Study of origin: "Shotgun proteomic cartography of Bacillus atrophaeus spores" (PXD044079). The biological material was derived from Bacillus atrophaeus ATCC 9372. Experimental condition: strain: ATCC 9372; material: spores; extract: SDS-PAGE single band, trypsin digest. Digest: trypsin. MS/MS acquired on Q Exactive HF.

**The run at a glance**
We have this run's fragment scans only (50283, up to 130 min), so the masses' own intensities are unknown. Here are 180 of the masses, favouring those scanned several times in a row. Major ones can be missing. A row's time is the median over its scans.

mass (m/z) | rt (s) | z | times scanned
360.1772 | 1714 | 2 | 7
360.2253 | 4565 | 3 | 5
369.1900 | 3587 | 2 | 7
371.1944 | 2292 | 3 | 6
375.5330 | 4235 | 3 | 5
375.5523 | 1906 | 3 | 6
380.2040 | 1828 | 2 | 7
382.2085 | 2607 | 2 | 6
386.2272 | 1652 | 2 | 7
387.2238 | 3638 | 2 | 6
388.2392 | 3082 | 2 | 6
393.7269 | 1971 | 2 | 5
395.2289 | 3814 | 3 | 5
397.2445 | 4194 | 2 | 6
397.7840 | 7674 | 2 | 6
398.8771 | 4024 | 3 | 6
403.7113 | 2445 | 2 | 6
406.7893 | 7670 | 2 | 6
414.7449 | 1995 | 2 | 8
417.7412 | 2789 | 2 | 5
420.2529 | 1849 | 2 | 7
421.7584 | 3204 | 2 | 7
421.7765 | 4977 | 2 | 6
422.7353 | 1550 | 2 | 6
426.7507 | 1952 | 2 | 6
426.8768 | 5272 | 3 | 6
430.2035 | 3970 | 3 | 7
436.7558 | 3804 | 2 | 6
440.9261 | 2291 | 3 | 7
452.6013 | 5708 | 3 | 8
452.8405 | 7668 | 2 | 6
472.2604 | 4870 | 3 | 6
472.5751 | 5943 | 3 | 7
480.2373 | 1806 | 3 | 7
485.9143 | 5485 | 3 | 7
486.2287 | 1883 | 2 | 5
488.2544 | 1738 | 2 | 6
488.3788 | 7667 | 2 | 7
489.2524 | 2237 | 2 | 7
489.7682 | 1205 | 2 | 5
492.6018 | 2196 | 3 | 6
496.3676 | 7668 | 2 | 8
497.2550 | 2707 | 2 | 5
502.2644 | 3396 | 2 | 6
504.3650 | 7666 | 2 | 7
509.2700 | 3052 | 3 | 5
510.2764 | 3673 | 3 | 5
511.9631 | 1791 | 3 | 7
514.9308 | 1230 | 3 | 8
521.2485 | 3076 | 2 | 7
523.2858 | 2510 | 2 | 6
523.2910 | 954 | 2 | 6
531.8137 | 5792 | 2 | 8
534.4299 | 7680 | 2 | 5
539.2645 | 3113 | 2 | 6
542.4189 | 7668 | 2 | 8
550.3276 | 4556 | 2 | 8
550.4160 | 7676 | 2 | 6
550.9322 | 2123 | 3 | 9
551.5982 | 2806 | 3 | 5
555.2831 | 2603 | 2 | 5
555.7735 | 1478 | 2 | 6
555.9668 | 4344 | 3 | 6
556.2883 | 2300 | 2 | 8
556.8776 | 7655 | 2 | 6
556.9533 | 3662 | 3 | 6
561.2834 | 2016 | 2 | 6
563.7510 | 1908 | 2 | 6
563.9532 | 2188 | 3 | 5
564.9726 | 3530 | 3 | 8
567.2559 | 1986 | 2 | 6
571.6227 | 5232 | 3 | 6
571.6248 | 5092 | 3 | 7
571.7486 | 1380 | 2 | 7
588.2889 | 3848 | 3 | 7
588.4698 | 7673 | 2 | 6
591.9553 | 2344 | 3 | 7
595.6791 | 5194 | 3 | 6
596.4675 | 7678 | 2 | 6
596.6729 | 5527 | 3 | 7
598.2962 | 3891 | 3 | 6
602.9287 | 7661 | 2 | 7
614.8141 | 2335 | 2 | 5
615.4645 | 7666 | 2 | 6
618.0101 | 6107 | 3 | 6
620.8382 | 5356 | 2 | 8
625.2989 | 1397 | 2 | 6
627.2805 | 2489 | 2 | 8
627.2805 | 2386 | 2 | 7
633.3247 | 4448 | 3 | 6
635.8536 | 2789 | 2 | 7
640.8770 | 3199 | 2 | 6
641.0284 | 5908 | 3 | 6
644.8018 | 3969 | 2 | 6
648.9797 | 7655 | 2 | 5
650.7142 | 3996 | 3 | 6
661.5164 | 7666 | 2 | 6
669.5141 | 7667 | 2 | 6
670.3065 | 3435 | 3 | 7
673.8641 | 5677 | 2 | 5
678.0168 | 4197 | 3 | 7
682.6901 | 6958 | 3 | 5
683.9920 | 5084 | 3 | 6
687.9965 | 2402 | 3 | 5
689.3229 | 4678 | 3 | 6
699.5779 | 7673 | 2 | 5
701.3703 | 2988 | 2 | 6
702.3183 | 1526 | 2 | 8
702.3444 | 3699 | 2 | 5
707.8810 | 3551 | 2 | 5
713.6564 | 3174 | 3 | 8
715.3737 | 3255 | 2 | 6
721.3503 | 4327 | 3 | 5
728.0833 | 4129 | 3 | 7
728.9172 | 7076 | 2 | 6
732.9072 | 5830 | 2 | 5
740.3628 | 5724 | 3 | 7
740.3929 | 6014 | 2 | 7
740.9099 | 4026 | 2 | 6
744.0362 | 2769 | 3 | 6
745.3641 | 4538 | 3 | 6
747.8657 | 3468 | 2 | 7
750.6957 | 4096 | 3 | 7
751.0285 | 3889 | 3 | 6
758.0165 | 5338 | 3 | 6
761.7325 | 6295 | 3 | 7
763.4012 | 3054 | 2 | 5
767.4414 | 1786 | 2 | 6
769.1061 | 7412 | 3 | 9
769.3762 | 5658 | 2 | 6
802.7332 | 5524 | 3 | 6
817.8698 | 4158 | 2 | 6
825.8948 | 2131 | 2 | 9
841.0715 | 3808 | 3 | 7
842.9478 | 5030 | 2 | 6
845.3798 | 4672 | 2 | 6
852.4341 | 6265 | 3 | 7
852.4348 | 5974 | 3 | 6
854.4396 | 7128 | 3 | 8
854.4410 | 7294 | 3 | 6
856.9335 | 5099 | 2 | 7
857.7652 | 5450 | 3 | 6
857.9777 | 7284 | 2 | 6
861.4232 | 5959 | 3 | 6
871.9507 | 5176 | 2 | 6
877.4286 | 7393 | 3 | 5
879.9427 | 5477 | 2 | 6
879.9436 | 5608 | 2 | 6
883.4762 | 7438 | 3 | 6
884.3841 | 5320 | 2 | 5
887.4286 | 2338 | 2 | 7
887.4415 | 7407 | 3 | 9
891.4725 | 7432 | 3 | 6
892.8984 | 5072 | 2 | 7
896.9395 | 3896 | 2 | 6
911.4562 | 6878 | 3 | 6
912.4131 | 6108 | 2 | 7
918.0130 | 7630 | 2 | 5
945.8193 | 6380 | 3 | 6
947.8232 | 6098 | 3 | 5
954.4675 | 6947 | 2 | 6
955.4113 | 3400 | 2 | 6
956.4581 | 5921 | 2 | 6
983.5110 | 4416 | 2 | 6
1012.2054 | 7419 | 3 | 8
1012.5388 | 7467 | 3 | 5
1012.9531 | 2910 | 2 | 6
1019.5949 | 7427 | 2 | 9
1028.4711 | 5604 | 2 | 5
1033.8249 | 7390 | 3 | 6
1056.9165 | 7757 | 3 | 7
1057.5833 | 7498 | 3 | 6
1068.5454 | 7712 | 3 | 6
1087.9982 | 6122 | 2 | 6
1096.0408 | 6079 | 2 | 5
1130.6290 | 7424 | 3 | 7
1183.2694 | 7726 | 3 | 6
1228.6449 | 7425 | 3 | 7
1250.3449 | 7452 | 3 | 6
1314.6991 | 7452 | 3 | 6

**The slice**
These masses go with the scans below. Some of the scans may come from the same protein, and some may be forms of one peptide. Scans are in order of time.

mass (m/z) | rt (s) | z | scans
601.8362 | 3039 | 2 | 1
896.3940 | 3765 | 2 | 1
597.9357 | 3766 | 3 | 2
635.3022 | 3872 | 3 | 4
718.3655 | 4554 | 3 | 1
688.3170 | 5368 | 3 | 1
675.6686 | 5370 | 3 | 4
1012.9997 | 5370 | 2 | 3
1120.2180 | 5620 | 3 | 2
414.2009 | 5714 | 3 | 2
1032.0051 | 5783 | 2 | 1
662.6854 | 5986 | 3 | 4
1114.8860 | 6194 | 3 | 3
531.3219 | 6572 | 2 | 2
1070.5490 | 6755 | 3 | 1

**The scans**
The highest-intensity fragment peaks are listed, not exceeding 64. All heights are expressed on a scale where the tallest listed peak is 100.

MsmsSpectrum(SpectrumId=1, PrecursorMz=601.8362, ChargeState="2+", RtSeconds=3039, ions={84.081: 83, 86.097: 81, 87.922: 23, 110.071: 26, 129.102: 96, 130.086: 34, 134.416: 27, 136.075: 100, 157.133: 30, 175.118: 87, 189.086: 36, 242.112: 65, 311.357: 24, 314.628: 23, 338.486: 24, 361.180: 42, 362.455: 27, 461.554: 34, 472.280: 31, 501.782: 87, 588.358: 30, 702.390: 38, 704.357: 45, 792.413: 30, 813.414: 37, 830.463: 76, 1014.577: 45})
Matched peaks: 84.081: immonium K-NH3, 86.097: immonium L/I, 175.118: y1, 189.086: b2, 242.112: b3-H2O, 472.280: y7²⁺, 588.358: y4, 830.463: y6, 1014.577: y8
Call: STAIQNWVKR 0.99

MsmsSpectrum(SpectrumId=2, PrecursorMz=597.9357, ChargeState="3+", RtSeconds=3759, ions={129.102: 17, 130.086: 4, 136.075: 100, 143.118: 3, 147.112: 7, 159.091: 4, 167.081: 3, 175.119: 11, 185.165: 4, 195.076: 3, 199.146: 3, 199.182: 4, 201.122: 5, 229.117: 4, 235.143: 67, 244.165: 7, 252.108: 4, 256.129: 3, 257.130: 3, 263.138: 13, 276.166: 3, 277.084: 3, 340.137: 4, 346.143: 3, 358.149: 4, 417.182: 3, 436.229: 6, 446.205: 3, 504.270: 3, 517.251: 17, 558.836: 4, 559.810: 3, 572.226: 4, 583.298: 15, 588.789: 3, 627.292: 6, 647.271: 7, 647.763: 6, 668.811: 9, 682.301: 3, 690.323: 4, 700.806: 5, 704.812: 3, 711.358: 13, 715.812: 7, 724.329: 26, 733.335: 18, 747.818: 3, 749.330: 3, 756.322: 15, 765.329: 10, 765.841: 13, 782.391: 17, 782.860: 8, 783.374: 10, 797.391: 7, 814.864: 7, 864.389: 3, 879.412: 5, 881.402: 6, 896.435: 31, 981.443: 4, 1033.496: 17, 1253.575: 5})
Matched peaks: 136.075: immonium Y, 175.119: y1, 201.122: internal VE-CO, 229.117: internal VE, 235.143: a2, 252.108: internal HN, 263.138: b2, 277.084: internal EM(+15.99), 358.149: internal GYH, 436.229: y3, 517.251: y8²⁺, 583.298: y4, 627.292: y10²⁺, 668.811: y11-CH4SO²⁺, 700.806: y11²⁺, 711.358: y5, 733.335: y12-CH4SO²⁺, 756.322: y12-H2O²⁺, 765.329: y12²⁺, 782.391: y6, 814.864: y13²⁺, 879.412: y7-NH3, 896.435: y7, 1033.496: y8, 1253.575: y10
Call: YVEM(+15.99)GYHNAQFNFR 0.99

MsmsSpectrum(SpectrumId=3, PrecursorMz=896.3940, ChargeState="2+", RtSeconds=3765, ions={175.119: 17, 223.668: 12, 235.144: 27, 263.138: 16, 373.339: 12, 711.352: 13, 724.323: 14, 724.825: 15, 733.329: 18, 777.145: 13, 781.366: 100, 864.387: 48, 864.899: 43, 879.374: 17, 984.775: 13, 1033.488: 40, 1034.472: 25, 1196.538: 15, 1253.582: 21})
Same neutral mass as scan 2, in a different charge state and at about the same time. Recurring here: that scan's b2, y1, y5, y8 and y10.
Matched peaks: 175.119: y1, 235.144: a2, 263.138: b2, 711.352: y5, 1033.488: y8, 1196.538: y9, 1253.582: y10
Call: YVEM(+15.99)GYHNAQFNFR 0.90

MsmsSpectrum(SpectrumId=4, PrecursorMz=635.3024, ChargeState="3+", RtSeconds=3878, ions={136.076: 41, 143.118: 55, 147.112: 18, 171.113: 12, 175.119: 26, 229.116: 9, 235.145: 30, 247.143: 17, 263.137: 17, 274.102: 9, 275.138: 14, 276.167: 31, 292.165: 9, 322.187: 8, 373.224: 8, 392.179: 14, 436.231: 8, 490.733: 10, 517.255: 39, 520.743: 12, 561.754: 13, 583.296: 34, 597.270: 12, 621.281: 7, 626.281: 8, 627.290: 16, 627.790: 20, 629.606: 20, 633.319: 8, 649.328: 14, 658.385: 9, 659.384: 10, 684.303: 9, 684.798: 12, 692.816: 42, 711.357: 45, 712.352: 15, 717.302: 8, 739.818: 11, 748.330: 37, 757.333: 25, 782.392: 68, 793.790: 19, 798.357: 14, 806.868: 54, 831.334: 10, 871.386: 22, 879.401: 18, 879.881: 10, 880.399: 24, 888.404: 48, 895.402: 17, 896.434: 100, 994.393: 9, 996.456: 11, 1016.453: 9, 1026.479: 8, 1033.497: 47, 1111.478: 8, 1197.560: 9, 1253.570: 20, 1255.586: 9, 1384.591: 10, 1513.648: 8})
Compared with scan 2, the neutral mass is about 112.10 Da heavier. Recurring here: that scan's y4, y5, y6, y7, y8, y8²⁺, y10 and y10²⁺.
Matched peaks: 136.076: immonium Y, 175.119: y1, 229.116: internal VE, 235.145: internal YV-CO, 263.137: internal YV, 275.138: b2-NH3, 292.165: b2, 322.187: y2, 373.224: b3-H2O, 392.179: internal YVE, 436.231: y3, 517.255: y8²⁺, 561.754: b9²⁺, 583.296: y4, 597.270: b10²⁺, 627.290: y10²⁺, 627.790: y10²⁺ iso1, 684.303: y11-NH3²⁺, 692.816: y11²⁺, 711.357: y5, 748.330: y12-H2O²⁺, 757.333: y12²⁺, 782.392: y6, 798.357: y13-NH3²⁺, 806.868: y13²⁺, 871.386: b7, 879.401: y7-NH3, 879.881: y14-NH3²⁺, 888.404: y14²⁺, 896.434: y7, 1016.453: y8-NH3, 1033.497: y8, 1253.570: y10, 1513.648: y12
Call: KYVEMGYHNAQFNFR 0.99

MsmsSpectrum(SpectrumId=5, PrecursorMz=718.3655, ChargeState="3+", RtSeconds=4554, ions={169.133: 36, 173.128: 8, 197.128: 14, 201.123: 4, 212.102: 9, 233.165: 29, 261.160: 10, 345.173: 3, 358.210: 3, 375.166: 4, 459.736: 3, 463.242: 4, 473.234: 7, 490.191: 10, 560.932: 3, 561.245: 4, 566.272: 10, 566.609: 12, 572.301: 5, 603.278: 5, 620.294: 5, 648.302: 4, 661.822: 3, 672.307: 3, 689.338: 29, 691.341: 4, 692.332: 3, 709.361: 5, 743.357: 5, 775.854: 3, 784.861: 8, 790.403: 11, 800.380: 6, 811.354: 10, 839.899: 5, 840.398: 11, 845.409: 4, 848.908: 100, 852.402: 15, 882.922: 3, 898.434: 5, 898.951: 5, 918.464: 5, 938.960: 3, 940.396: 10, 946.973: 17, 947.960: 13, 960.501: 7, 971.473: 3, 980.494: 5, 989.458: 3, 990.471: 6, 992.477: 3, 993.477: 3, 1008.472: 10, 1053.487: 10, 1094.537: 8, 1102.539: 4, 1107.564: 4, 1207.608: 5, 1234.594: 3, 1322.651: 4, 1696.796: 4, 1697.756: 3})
Matched peaks: 169.133: internal PV-CO, 197.128: internal PV, 212.102: internal PN, 233.165: a2, 261.160: b2, 345.173: y5²⁺, 358.210: b3, 375.166: internal PNY, 463.242: y3, 490.191: internal PNYD, 603.278: internal PNYDI, 661.822: y10²⁺, 672.307: y5-NH3, 689.338: y5, 743.357: y11²⁺, 800.380: y12²⁺, 839.899: y13-H2O²⁺, 840.398: y13-NH3²⁺, 848.908: y13²⁺, 852.402: y6, 898.434: y14²⁺, 946.973: y15²⁺, 980.494: y7, 1094.537: y8, 1207.608: y9, 1322.651: y10, 1696.796: y13
Call: LFPVPNYDINKYPEC(+57.02)RK 0.99

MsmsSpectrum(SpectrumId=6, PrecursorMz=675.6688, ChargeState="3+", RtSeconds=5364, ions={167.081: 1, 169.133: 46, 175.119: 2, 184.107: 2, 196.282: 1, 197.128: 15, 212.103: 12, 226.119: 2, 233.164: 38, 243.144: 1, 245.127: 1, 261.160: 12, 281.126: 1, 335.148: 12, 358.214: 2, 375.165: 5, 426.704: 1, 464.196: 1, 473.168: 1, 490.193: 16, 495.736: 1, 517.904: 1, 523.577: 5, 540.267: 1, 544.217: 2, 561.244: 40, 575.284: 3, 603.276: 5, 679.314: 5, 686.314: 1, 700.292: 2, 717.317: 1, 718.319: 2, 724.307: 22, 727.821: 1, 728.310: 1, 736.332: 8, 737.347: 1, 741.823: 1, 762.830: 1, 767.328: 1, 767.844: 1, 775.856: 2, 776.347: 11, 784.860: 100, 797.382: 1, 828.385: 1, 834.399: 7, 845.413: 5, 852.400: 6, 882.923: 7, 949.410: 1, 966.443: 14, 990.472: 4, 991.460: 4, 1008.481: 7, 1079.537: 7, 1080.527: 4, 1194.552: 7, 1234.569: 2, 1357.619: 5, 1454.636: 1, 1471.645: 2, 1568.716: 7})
Against scan 5, the neutral mass is about 128.09 Da lighter. Shared peaks include scan 5's b2 and b3. Moved by the same mass, divided by the ion's charge: scan 5's y3 to 335.148 (y2 here), y5 to 561.244 (y4 here), y5²⁺ to 281.126 (y4²⁺ here), y6 to 724.307 (y5 here), y7 to 852.400 (y6 here).
Matched peaks: 169.133: internal PV-CO, 175.119: y1, 184.107: internal PN-CO, 197.128: internal PV, 212.103: internal PN, 233.164: a2, 243.144: internal NK, 245.127: internal FP, 261.160: b2, 281.126: y4²⁺, 335.148: y2, 358.214: b3, 375.165: internal PNY, 426.704: y6²⁺, 464.196: y3, 490.193: internal PNYD, 540.267: y8²⁺, 544.217: y4-NH3, 561.244: y4, 603.276: internal PNYDI, 679.314: y10²⁺, 686.314: internal PVPNYD, 717.317: internal PNYDIN, 724.307: y5, 727.821: y11-NH3²⁺, 736.332: y11²⁺, 775.856: y12-H2O²⁺, 776.347: y12-NH3²⁺, 784.860: y12²⁺, 834.399: y13²⁺, 852.400: y6, 882.923: y14²⁺, 949.410: y7-NH3, 966.443: y7, 1079.537: y8, 1194.552: y9, 1357.619: y10, 1454.636: y11-NH3, 1471.645: y11, 1568.716: y12
Call: LFPVPNYDINKYPEC(+57.02)R 0.99

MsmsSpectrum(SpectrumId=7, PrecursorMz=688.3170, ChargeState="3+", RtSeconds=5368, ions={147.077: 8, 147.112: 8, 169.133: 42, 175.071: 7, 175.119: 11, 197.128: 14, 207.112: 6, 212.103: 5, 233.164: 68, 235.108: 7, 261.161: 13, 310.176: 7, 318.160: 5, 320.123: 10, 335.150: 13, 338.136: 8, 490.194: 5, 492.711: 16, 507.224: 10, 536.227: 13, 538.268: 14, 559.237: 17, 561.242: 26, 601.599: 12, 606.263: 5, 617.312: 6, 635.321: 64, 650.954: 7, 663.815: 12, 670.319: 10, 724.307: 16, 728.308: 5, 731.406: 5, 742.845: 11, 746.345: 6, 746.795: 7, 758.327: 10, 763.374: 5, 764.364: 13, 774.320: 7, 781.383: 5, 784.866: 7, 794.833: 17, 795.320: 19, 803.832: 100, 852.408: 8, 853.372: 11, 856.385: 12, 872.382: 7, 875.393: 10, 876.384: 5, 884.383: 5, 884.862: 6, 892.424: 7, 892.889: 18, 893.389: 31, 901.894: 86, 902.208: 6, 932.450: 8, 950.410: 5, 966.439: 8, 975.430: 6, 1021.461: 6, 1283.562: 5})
Relative to scan 6, the neutral mass is about 37.94 Da heavier. The peaks in common include scan 6's b2, y1, y2, y4, y5, y6 and y7. Shifted by that mass, divided by the ion's charge: that scan's y12²⁺ to 803.832, y13²⁺ to 853.372, y14²⁺ to 901.894.
Matched peaks: 169.133: internal PV-CO, 175.119: y1, 197.128: internal PV, 212.103: internal PN, 233.164: a2, 261.161: b2, 335.150: y2, 561.242: y4, 601.599: y14³⁺, 670.319: b11²⁺, 724.307: y5, 742.845: b12-H2O²⁺, 746.795: y11-NH3²⁺, 794.833: y12-H2O²⁺, 795.320: y12-NH3²⁺, 803.832: y12²⁺, 852.408: y6, 853.372: y13²⁺, 856.385: b14-NH3²⁺, 892.889: y14-H2O²⁺, 893.389: y14-NH3²⁺, 901.894: y14²⁺, 966.439: y7, 975.430: y15²⁺
Call: LFPVPNYDINKYPEC(+57.02)R + a calcium ion in place of two protons (+37.947 Da) (site open) 0.90

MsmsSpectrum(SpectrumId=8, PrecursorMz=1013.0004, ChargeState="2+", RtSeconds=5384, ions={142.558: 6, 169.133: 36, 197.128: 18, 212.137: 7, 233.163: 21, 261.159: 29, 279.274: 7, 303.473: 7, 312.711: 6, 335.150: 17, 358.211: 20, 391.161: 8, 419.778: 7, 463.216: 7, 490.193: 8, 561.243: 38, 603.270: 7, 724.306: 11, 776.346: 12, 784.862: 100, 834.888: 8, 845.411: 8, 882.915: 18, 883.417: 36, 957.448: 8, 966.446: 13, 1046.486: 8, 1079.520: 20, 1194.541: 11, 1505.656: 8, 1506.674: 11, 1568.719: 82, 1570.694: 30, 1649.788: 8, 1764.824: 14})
Same neutral mass as scan 6, in a different charge state and at about the same time. Shared peaks include that scan's y4, y5, y7, y8, y9, y12, y12²⁺ and y14²⁺.
Matched peaks: 169.133: internal PV-CO, 197.128: internal PV, 233.163: a2, 261.159: b2, 335.150: y2, 358.211: b3, 490.193: internal PNYD, 561.243: y4, 603.270: internal PNYDI, 724.306: y5, 776.346: y12-NH3²⁺, 784.862: y12²⁺, 882.915: y14²⁺, 883.417: y14²⁺ iso1, 966.446: y7, 1079.520: y8, 1194.541: y9, 1568.719: y12, 1649.788: y13-H2O, 1764.824: y14
Call: LFPVPNYDINKYPEC(+57.02)R 0.99

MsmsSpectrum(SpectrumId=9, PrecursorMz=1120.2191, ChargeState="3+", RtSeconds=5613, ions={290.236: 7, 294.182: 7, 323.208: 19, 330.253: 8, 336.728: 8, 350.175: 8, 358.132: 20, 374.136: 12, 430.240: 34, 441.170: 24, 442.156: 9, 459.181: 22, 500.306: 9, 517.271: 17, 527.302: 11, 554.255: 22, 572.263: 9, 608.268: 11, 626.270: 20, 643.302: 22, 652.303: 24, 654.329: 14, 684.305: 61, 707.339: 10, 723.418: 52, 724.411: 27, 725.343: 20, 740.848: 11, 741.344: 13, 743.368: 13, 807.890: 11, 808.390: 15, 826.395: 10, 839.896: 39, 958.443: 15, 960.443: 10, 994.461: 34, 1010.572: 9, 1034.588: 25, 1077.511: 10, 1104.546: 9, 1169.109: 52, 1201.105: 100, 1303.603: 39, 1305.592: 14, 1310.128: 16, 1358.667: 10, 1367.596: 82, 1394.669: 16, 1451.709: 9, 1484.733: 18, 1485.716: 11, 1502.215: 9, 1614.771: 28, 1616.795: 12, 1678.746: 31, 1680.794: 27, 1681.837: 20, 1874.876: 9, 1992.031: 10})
Matched peaks: 294.182: internal PVP, 323.208: internal PPK, 358.132: b3, 374.136: internal PEM(+15.99), 430.240: y4, 441.170: b4-H2O, 442.156: b4-NH3, 459.181: b4, 517.271: y5, 554.255: b5-H2O, 572.263: b5, 626.270: b6-NH3, 643.302: b6, 652.303: y12-CH4SO²⁺, 654.329: y6, 684.305: y12²⁺, 725.343: b7-NH3, 740.848: y13²⁺, 741.344: y13²⁺ iso1, 807.890: y15-CH4SO²⁺, 808.390: y15-CH4SO²⁺ iso1, 826.395: b8-NH3, 839.896: y15²⁺, 958.443: b9, 994.461: y9, 1201.105: y22²⁺, 1303.603: y12-CH4SO, 1358.667: y25²⁺, 1367.596: y12, 1484.733: b14, 1614.771: y15-CH4SO, 1874.876: y17, 1992.031: b19
Call: NNETLAVTDPPKGFPVPTLPEM(+15.99)PNEHSPGTR 0.90

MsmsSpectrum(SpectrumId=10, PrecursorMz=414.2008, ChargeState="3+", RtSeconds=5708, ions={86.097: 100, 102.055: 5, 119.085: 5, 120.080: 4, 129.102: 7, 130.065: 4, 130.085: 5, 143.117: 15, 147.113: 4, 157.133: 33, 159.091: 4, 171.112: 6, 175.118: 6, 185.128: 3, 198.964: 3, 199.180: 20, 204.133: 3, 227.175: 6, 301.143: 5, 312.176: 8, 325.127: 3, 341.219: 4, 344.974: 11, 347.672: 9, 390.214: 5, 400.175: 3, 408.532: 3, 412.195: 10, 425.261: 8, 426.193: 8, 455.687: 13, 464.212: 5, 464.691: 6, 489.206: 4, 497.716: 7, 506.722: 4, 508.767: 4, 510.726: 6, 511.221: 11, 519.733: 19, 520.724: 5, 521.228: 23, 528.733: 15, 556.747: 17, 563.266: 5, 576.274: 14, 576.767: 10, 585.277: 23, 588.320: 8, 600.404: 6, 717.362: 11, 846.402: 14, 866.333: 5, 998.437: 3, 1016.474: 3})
Matched peaks: 86.097: immonium L/I, 102.055: immonium E, 129.102: y1-H2O, 130.085: y1-NH3, 143.117: internal LG-CO, 147.113: y1, 157.133: a2, 159.091: immonium W, 171.112: internal LG, 185.128: b2, 204.133: y2, 390.214: y3, 408.532: parent-NH3³⁺, 464.212: y8²⁺, 519.733: y9-H2O²⁺, 528.733: y9²⁺, 576.274: y10-H2O²⁺, 576.767: y10-NH3²⁺, 585.277: y10²⁺
Call: ALETLGVEWGK + a calcium ion in place of two protons (+37.947 Da) (site open) 0.90

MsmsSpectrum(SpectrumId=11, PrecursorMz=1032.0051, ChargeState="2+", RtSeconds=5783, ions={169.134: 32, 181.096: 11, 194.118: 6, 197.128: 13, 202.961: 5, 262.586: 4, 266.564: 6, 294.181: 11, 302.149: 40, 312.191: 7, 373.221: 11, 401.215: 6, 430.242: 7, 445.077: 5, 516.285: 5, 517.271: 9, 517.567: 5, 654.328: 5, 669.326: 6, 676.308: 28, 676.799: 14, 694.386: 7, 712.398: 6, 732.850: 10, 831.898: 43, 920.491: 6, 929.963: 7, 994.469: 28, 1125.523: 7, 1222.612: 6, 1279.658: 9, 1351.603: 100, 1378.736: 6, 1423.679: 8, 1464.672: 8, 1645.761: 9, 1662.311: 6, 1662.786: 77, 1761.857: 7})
Relative to scan 9, the neutral mass is about 1295.64 Da lighter. The peaks in common include that scan's y4, y5, y6 and y9.
Matched peaks: 169.134: internal PV-CO, 197.128: internal PV, 294.181: internal PVP, 302.149: b3, 312.191: internal PTL, 373.221: a4, 401.215: b4, 430.242: y4, 517.271: y5, 654.328: y6, 669.326: internal PTLPEM, 676.308: y12²⁺, 694.386: b7-H2O, 712.398: b7, 732.850: y13²⁺, 831.898: y15²⁺, 920.491: b9-H2O, 929.963: y17²⁺, 994.469: y9, 1125.523: y10, 1351.603: y12, 1464.672: y13, 1645.761: y15-NH3, 1662.786: y15, 1761.857: y16
Call: GFPVPTLPEMPNEHSPGTR 0.99

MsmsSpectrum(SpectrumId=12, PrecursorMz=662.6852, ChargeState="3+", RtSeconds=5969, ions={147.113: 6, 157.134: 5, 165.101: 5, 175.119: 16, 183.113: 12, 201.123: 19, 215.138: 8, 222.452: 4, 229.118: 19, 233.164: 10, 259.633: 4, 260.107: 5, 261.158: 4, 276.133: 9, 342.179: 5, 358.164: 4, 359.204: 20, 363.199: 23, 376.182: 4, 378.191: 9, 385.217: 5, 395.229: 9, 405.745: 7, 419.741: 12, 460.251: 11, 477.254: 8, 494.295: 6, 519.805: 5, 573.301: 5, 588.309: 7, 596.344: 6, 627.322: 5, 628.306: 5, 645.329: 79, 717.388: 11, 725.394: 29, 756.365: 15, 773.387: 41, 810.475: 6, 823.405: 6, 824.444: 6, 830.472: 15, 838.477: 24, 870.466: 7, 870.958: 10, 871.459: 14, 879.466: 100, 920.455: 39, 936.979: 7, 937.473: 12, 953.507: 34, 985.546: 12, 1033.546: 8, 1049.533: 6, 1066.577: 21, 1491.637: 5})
Matched peaks: 175.119: y1, 201.123: a2, 229.118: b2, 233.164: internal IF-CO, 261.158: internal IF, 276.133: internal FQ, 342.179: y3-NH3, 359.204: y3, 378.191: y7-H2O²⁺, 460.251: y4, 477.254: b8²⁺, 588.309: y5, 627.322: y6-H2O, 628.306: y6-NH3, 645.329: y6, 725.394: internal PTRIQE, 756.365: y7-NH3, 773.387: y7, 870.466: y15-H2O²⁺, 870.958: y15-NH3²⁺, 871.459: y15-NH3²⁺ iso1, 879.466: y15²⁺, 920.455: y8, 936.979: y16²⁺, 953.507: b8, 1033.546: y9, 1066.577: b9
Call: LDPTRIQEIFQGQTPSR 0.99

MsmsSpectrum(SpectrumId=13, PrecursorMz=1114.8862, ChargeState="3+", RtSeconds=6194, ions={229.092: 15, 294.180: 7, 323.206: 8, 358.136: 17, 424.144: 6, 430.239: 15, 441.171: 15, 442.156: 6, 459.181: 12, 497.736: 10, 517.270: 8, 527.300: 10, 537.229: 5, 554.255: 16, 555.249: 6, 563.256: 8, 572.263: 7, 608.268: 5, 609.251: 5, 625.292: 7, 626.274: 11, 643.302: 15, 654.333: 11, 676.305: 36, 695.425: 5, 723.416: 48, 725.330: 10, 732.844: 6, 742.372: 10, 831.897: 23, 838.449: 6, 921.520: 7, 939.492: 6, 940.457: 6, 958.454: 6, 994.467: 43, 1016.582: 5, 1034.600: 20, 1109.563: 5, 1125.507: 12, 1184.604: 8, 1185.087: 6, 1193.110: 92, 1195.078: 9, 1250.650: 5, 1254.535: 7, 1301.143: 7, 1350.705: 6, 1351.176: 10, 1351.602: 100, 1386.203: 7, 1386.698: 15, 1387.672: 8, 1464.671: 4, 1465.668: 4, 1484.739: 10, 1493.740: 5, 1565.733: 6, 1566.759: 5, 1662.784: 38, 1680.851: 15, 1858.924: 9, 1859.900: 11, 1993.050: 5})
Compared with scan 9, the neutral mass is about 16.00 Da lighter. Shared peaks include scan 9's b5, b6, b9, b14, y4, y5, y6 and y9. Moved by the same mass, divided by the ion's charge: that scan's y12 to 1351.602, y12²⁺ to 676.305, y13²⁺ to 732.844, y15²⁺ to 831.897, y22²⁺ to 1193.110.
Matched peaks: 229.092: b2, 294.180: internal PVP, 323.206: internal PPK, 358.136: b3, 430.239: y4, 441.171: b4-H2O, 442.156: b4-NH3, 459.181: b4, 497.736: y9²⁺, 517.270: y5, 554.255: b5-H2O, 563.256: y10²⁺, 572.263: b5, 625.292: b6-H2O, 626.274: b6-NH3, 643.302: b6, 654.333: y6, 676.305: y12²⁺, 732.844: y13²⁺, 742.372: b7, 831.897: y15²⁺, 958.454: b9, 994.467: y9, 1109.563: b21²⁺, 1125.507: y10, 1184.604: y22-NH3²⁺, 1193.110: y22²⁺, 1254.535: y11, 1301.143: y24²⁺, 1351.602: y12, 1386.203: y26²⁺, 1386.698: y26²⁺ iso1, 1464.671: y13, 1465.668: y13 iso1, 1484.739: b14, 1565.733: y14, 1662.784: y15, 1680.851: b16, 1858.924: y17
Call: NNETLAVTDPPKGFPVPTLPEMPNEHSPGTR 0.99

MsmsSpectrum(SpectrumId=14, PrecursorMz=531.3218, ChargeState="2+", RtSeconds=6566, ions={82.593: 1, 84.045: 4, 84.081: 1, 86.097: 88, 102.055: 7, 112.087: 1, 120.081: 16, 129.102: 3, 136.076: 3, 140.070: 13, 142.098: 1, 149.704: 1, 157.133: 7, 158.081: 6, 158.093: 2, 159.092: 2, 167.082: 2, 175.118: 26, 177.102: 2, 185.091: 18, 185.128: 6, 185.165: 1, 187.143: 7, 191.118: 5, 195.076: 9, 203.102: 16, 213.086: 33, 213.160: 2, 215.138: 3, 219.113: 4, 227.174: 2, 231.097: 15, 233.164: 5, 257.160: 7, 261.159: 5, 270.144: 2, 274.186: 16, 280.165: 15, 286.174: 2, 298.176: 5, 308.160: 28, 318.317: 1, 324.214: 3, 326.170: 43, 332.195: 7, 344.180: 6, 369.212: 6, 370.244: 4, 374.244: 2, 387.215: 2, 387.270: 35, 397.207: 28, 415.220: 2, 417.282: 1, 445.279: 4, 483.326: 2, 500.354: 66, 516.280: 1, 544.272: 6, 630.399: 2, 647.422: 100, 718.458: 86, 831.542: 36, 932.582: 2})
Matched peaks: 84.045: immonium E-H2O, 86.097: immonium L/I, 102.055: a1, 112.087: immonium R-NH3, 120.081: immonium F, 157.133: internal LA-CO, 158.093: y1-NH3, 175.118: y1, 185.128: internal LA, 185.165: internal IV-CO, 187.143: internal TL-CO, 191.118: internal AF-CO, 203.102: a2, 213.086: b2-H2O, 213.160: internal IV, 215.138: internal TL, 219.113: internal AF, 227.174: internal LI, 231.097: b2, 233.164: internal FL-CO, 257.160: y2-NH3, 261.159: internal FL, 274.186: y2, 286.174: internal TLA, 324.214: y5²⁺, 326.170: b3-H2O, 332.195: internal LAF, 344.180: b3, 370.244: y3-NH3, 374.244: internal FLI, 387.270: y3, 397.207: b4-H2O, 415.220: b4, 445.279: internal LAFL, 483.326: y4-NH3, 500.354: y4, 544.272: b5-H2O, 630.399: y5-NH3, 647.422: y5, 718.458: y6, 831.542: y7, 932.582: y8
Call: ETLAFLIVR 0.99

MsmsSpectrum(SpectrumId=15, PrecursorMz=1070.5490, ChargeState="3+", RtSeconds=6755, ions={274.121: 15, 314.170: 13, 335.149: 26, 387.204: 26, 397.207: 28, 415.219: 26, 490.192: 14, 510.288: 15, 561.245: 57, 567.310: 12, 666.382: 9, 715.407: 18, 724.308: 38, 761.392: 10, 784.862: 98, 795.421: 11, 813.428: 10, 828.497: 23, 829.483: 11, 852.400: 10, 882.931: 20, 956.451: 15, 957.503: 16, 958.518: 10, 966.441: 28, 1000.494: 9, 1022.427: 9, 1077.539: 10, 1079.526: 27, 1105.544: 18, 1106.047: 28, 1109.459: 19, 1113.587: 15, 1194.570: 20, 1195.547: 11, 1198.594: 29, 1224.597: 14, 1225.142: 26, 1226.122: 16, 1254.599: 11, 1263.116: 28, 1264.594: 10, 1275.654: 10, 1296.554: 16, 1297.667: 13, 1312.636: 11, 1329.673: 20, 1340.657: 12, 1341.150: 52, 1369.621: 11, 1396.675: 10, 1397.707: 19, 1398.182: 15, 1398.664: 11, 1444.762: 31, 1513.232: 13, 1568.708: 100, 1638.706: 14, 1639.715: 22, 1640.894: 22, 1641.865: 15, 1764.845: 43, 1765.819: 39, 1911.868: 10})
Matched peaks: 314.170: b3, 335.149: y2, 397.207: b4-H2O, 415.219: b4, 490.192: internal PNYD, 510.288: b5-H2O, 561.245: y4, 567.310: b6-H2O, 666.382: b7-H2O, 724.308: y5, 784.862: y12²⁺, 795.421: b8-H2O, 813.428: b8, 852.400: y6, 882.931: y14²⁺, 956.451: y15²⁺, 966.441: y7, 1079.526: y8, 1105.544: y18²⁺, 1106.047: y18²⁺ iso1, 1113.587: b20-NH3²⁺, 1194.570: y9, 1198.594: y19²⁺, 1254.599: y20-NH3²⁺, 1263.116: y20²⁺, 1312.636: y21²⁺, 1341.150: y22²⁺, 1397.707: y23²⁺, 1444.762: b13, 1568.708: y12, 1640.894: b15, 1764.845: y14, 1911.868: y15
Call: ALETLGVEWGKLFPVPNYDINKYPEC(+57.02)R selected as M+1 0.99

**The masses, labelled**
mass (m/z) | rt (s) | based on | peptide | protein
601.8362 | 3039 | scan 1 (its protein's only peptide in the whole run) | STAIQNWVKR | DUF1836 domain-containing protein (A0ABM5LVF4) (rests on one peptide)
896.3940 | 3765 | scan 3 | YVEM(+15.99)GYHNAQFNFR | CotJC protein (A0ABM5LYM1)
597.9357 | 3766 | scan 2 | YVEM(+15.99)GYHNAQFNFR | CotJC protein (A0ABM5LYM1)
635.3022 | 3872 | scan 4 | KYVEMGYHNAQFNFR | CotJC protein (A0ABM5LYM1)
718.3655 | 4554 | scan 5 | LFPVPNYDINKYPEC(+57.02)RK | CotJC protein (A0ABM5LYM1)
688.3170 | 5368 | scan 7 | LFPVPNYDINKYPEC(+57.02)R with a calcium ion in place of two protons (+37.947 Da) (unlocalised) | CotJC protein (A0ABM5LYM1)
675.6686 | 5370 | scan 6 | LFPVPNYDINKYPEC(+57.02)R | CotJC protein (A0ABM5LYM1)
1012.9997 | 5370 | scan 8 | LFPVPNYDINKYPEC(+57.02)R | CotJC protein (A0ABM5LYM1)
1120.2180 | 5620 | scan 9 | NNETLAVTDPPKGFPVPTLPEM(+15.99)PNEHSPGTR | CotJC protein (A0ABM5LYM1)
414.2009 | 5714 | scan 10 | ALETLGVEWGK and a calcium ion in place of two protons (+37.947 Da), position not fixed by the fragments | CotJC protein (A0ABM5LYM1)
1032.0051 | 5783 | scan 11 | GFPVPTLPEMPNEHSPGTR | CotJC protein (A0ABM5LYM1)
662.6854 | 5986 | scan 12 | LDPTRIQEIFQGQTPSR | CotJC protein (A0ABM5LYM1)
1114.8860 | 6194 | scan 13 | NNETLAVTDPPKGFPVPTLPEMPNEHSPGTR | CotJC protein (A0ABM5LYM1)
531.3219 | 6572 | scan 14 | ETLAFLIVR | CotJC protein (A0ABM5LYM1)
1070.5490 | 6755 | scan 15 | ALETLGVEWGKLFPVPNYDINKYPEC(+57.02)R selected as M+1 | CotJC protein (A0ABM5LYM1)

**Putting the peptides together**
- Scans 2, 3, 4, 5, 6, 7, 8, 9, 10, 11, 12, 13, 14 and 15: 10 peptides of CotJC protein (BATR1942_10415, A0ABM5LYM1). These scans cover residues 173-181 and 192-281 of its 285 residues.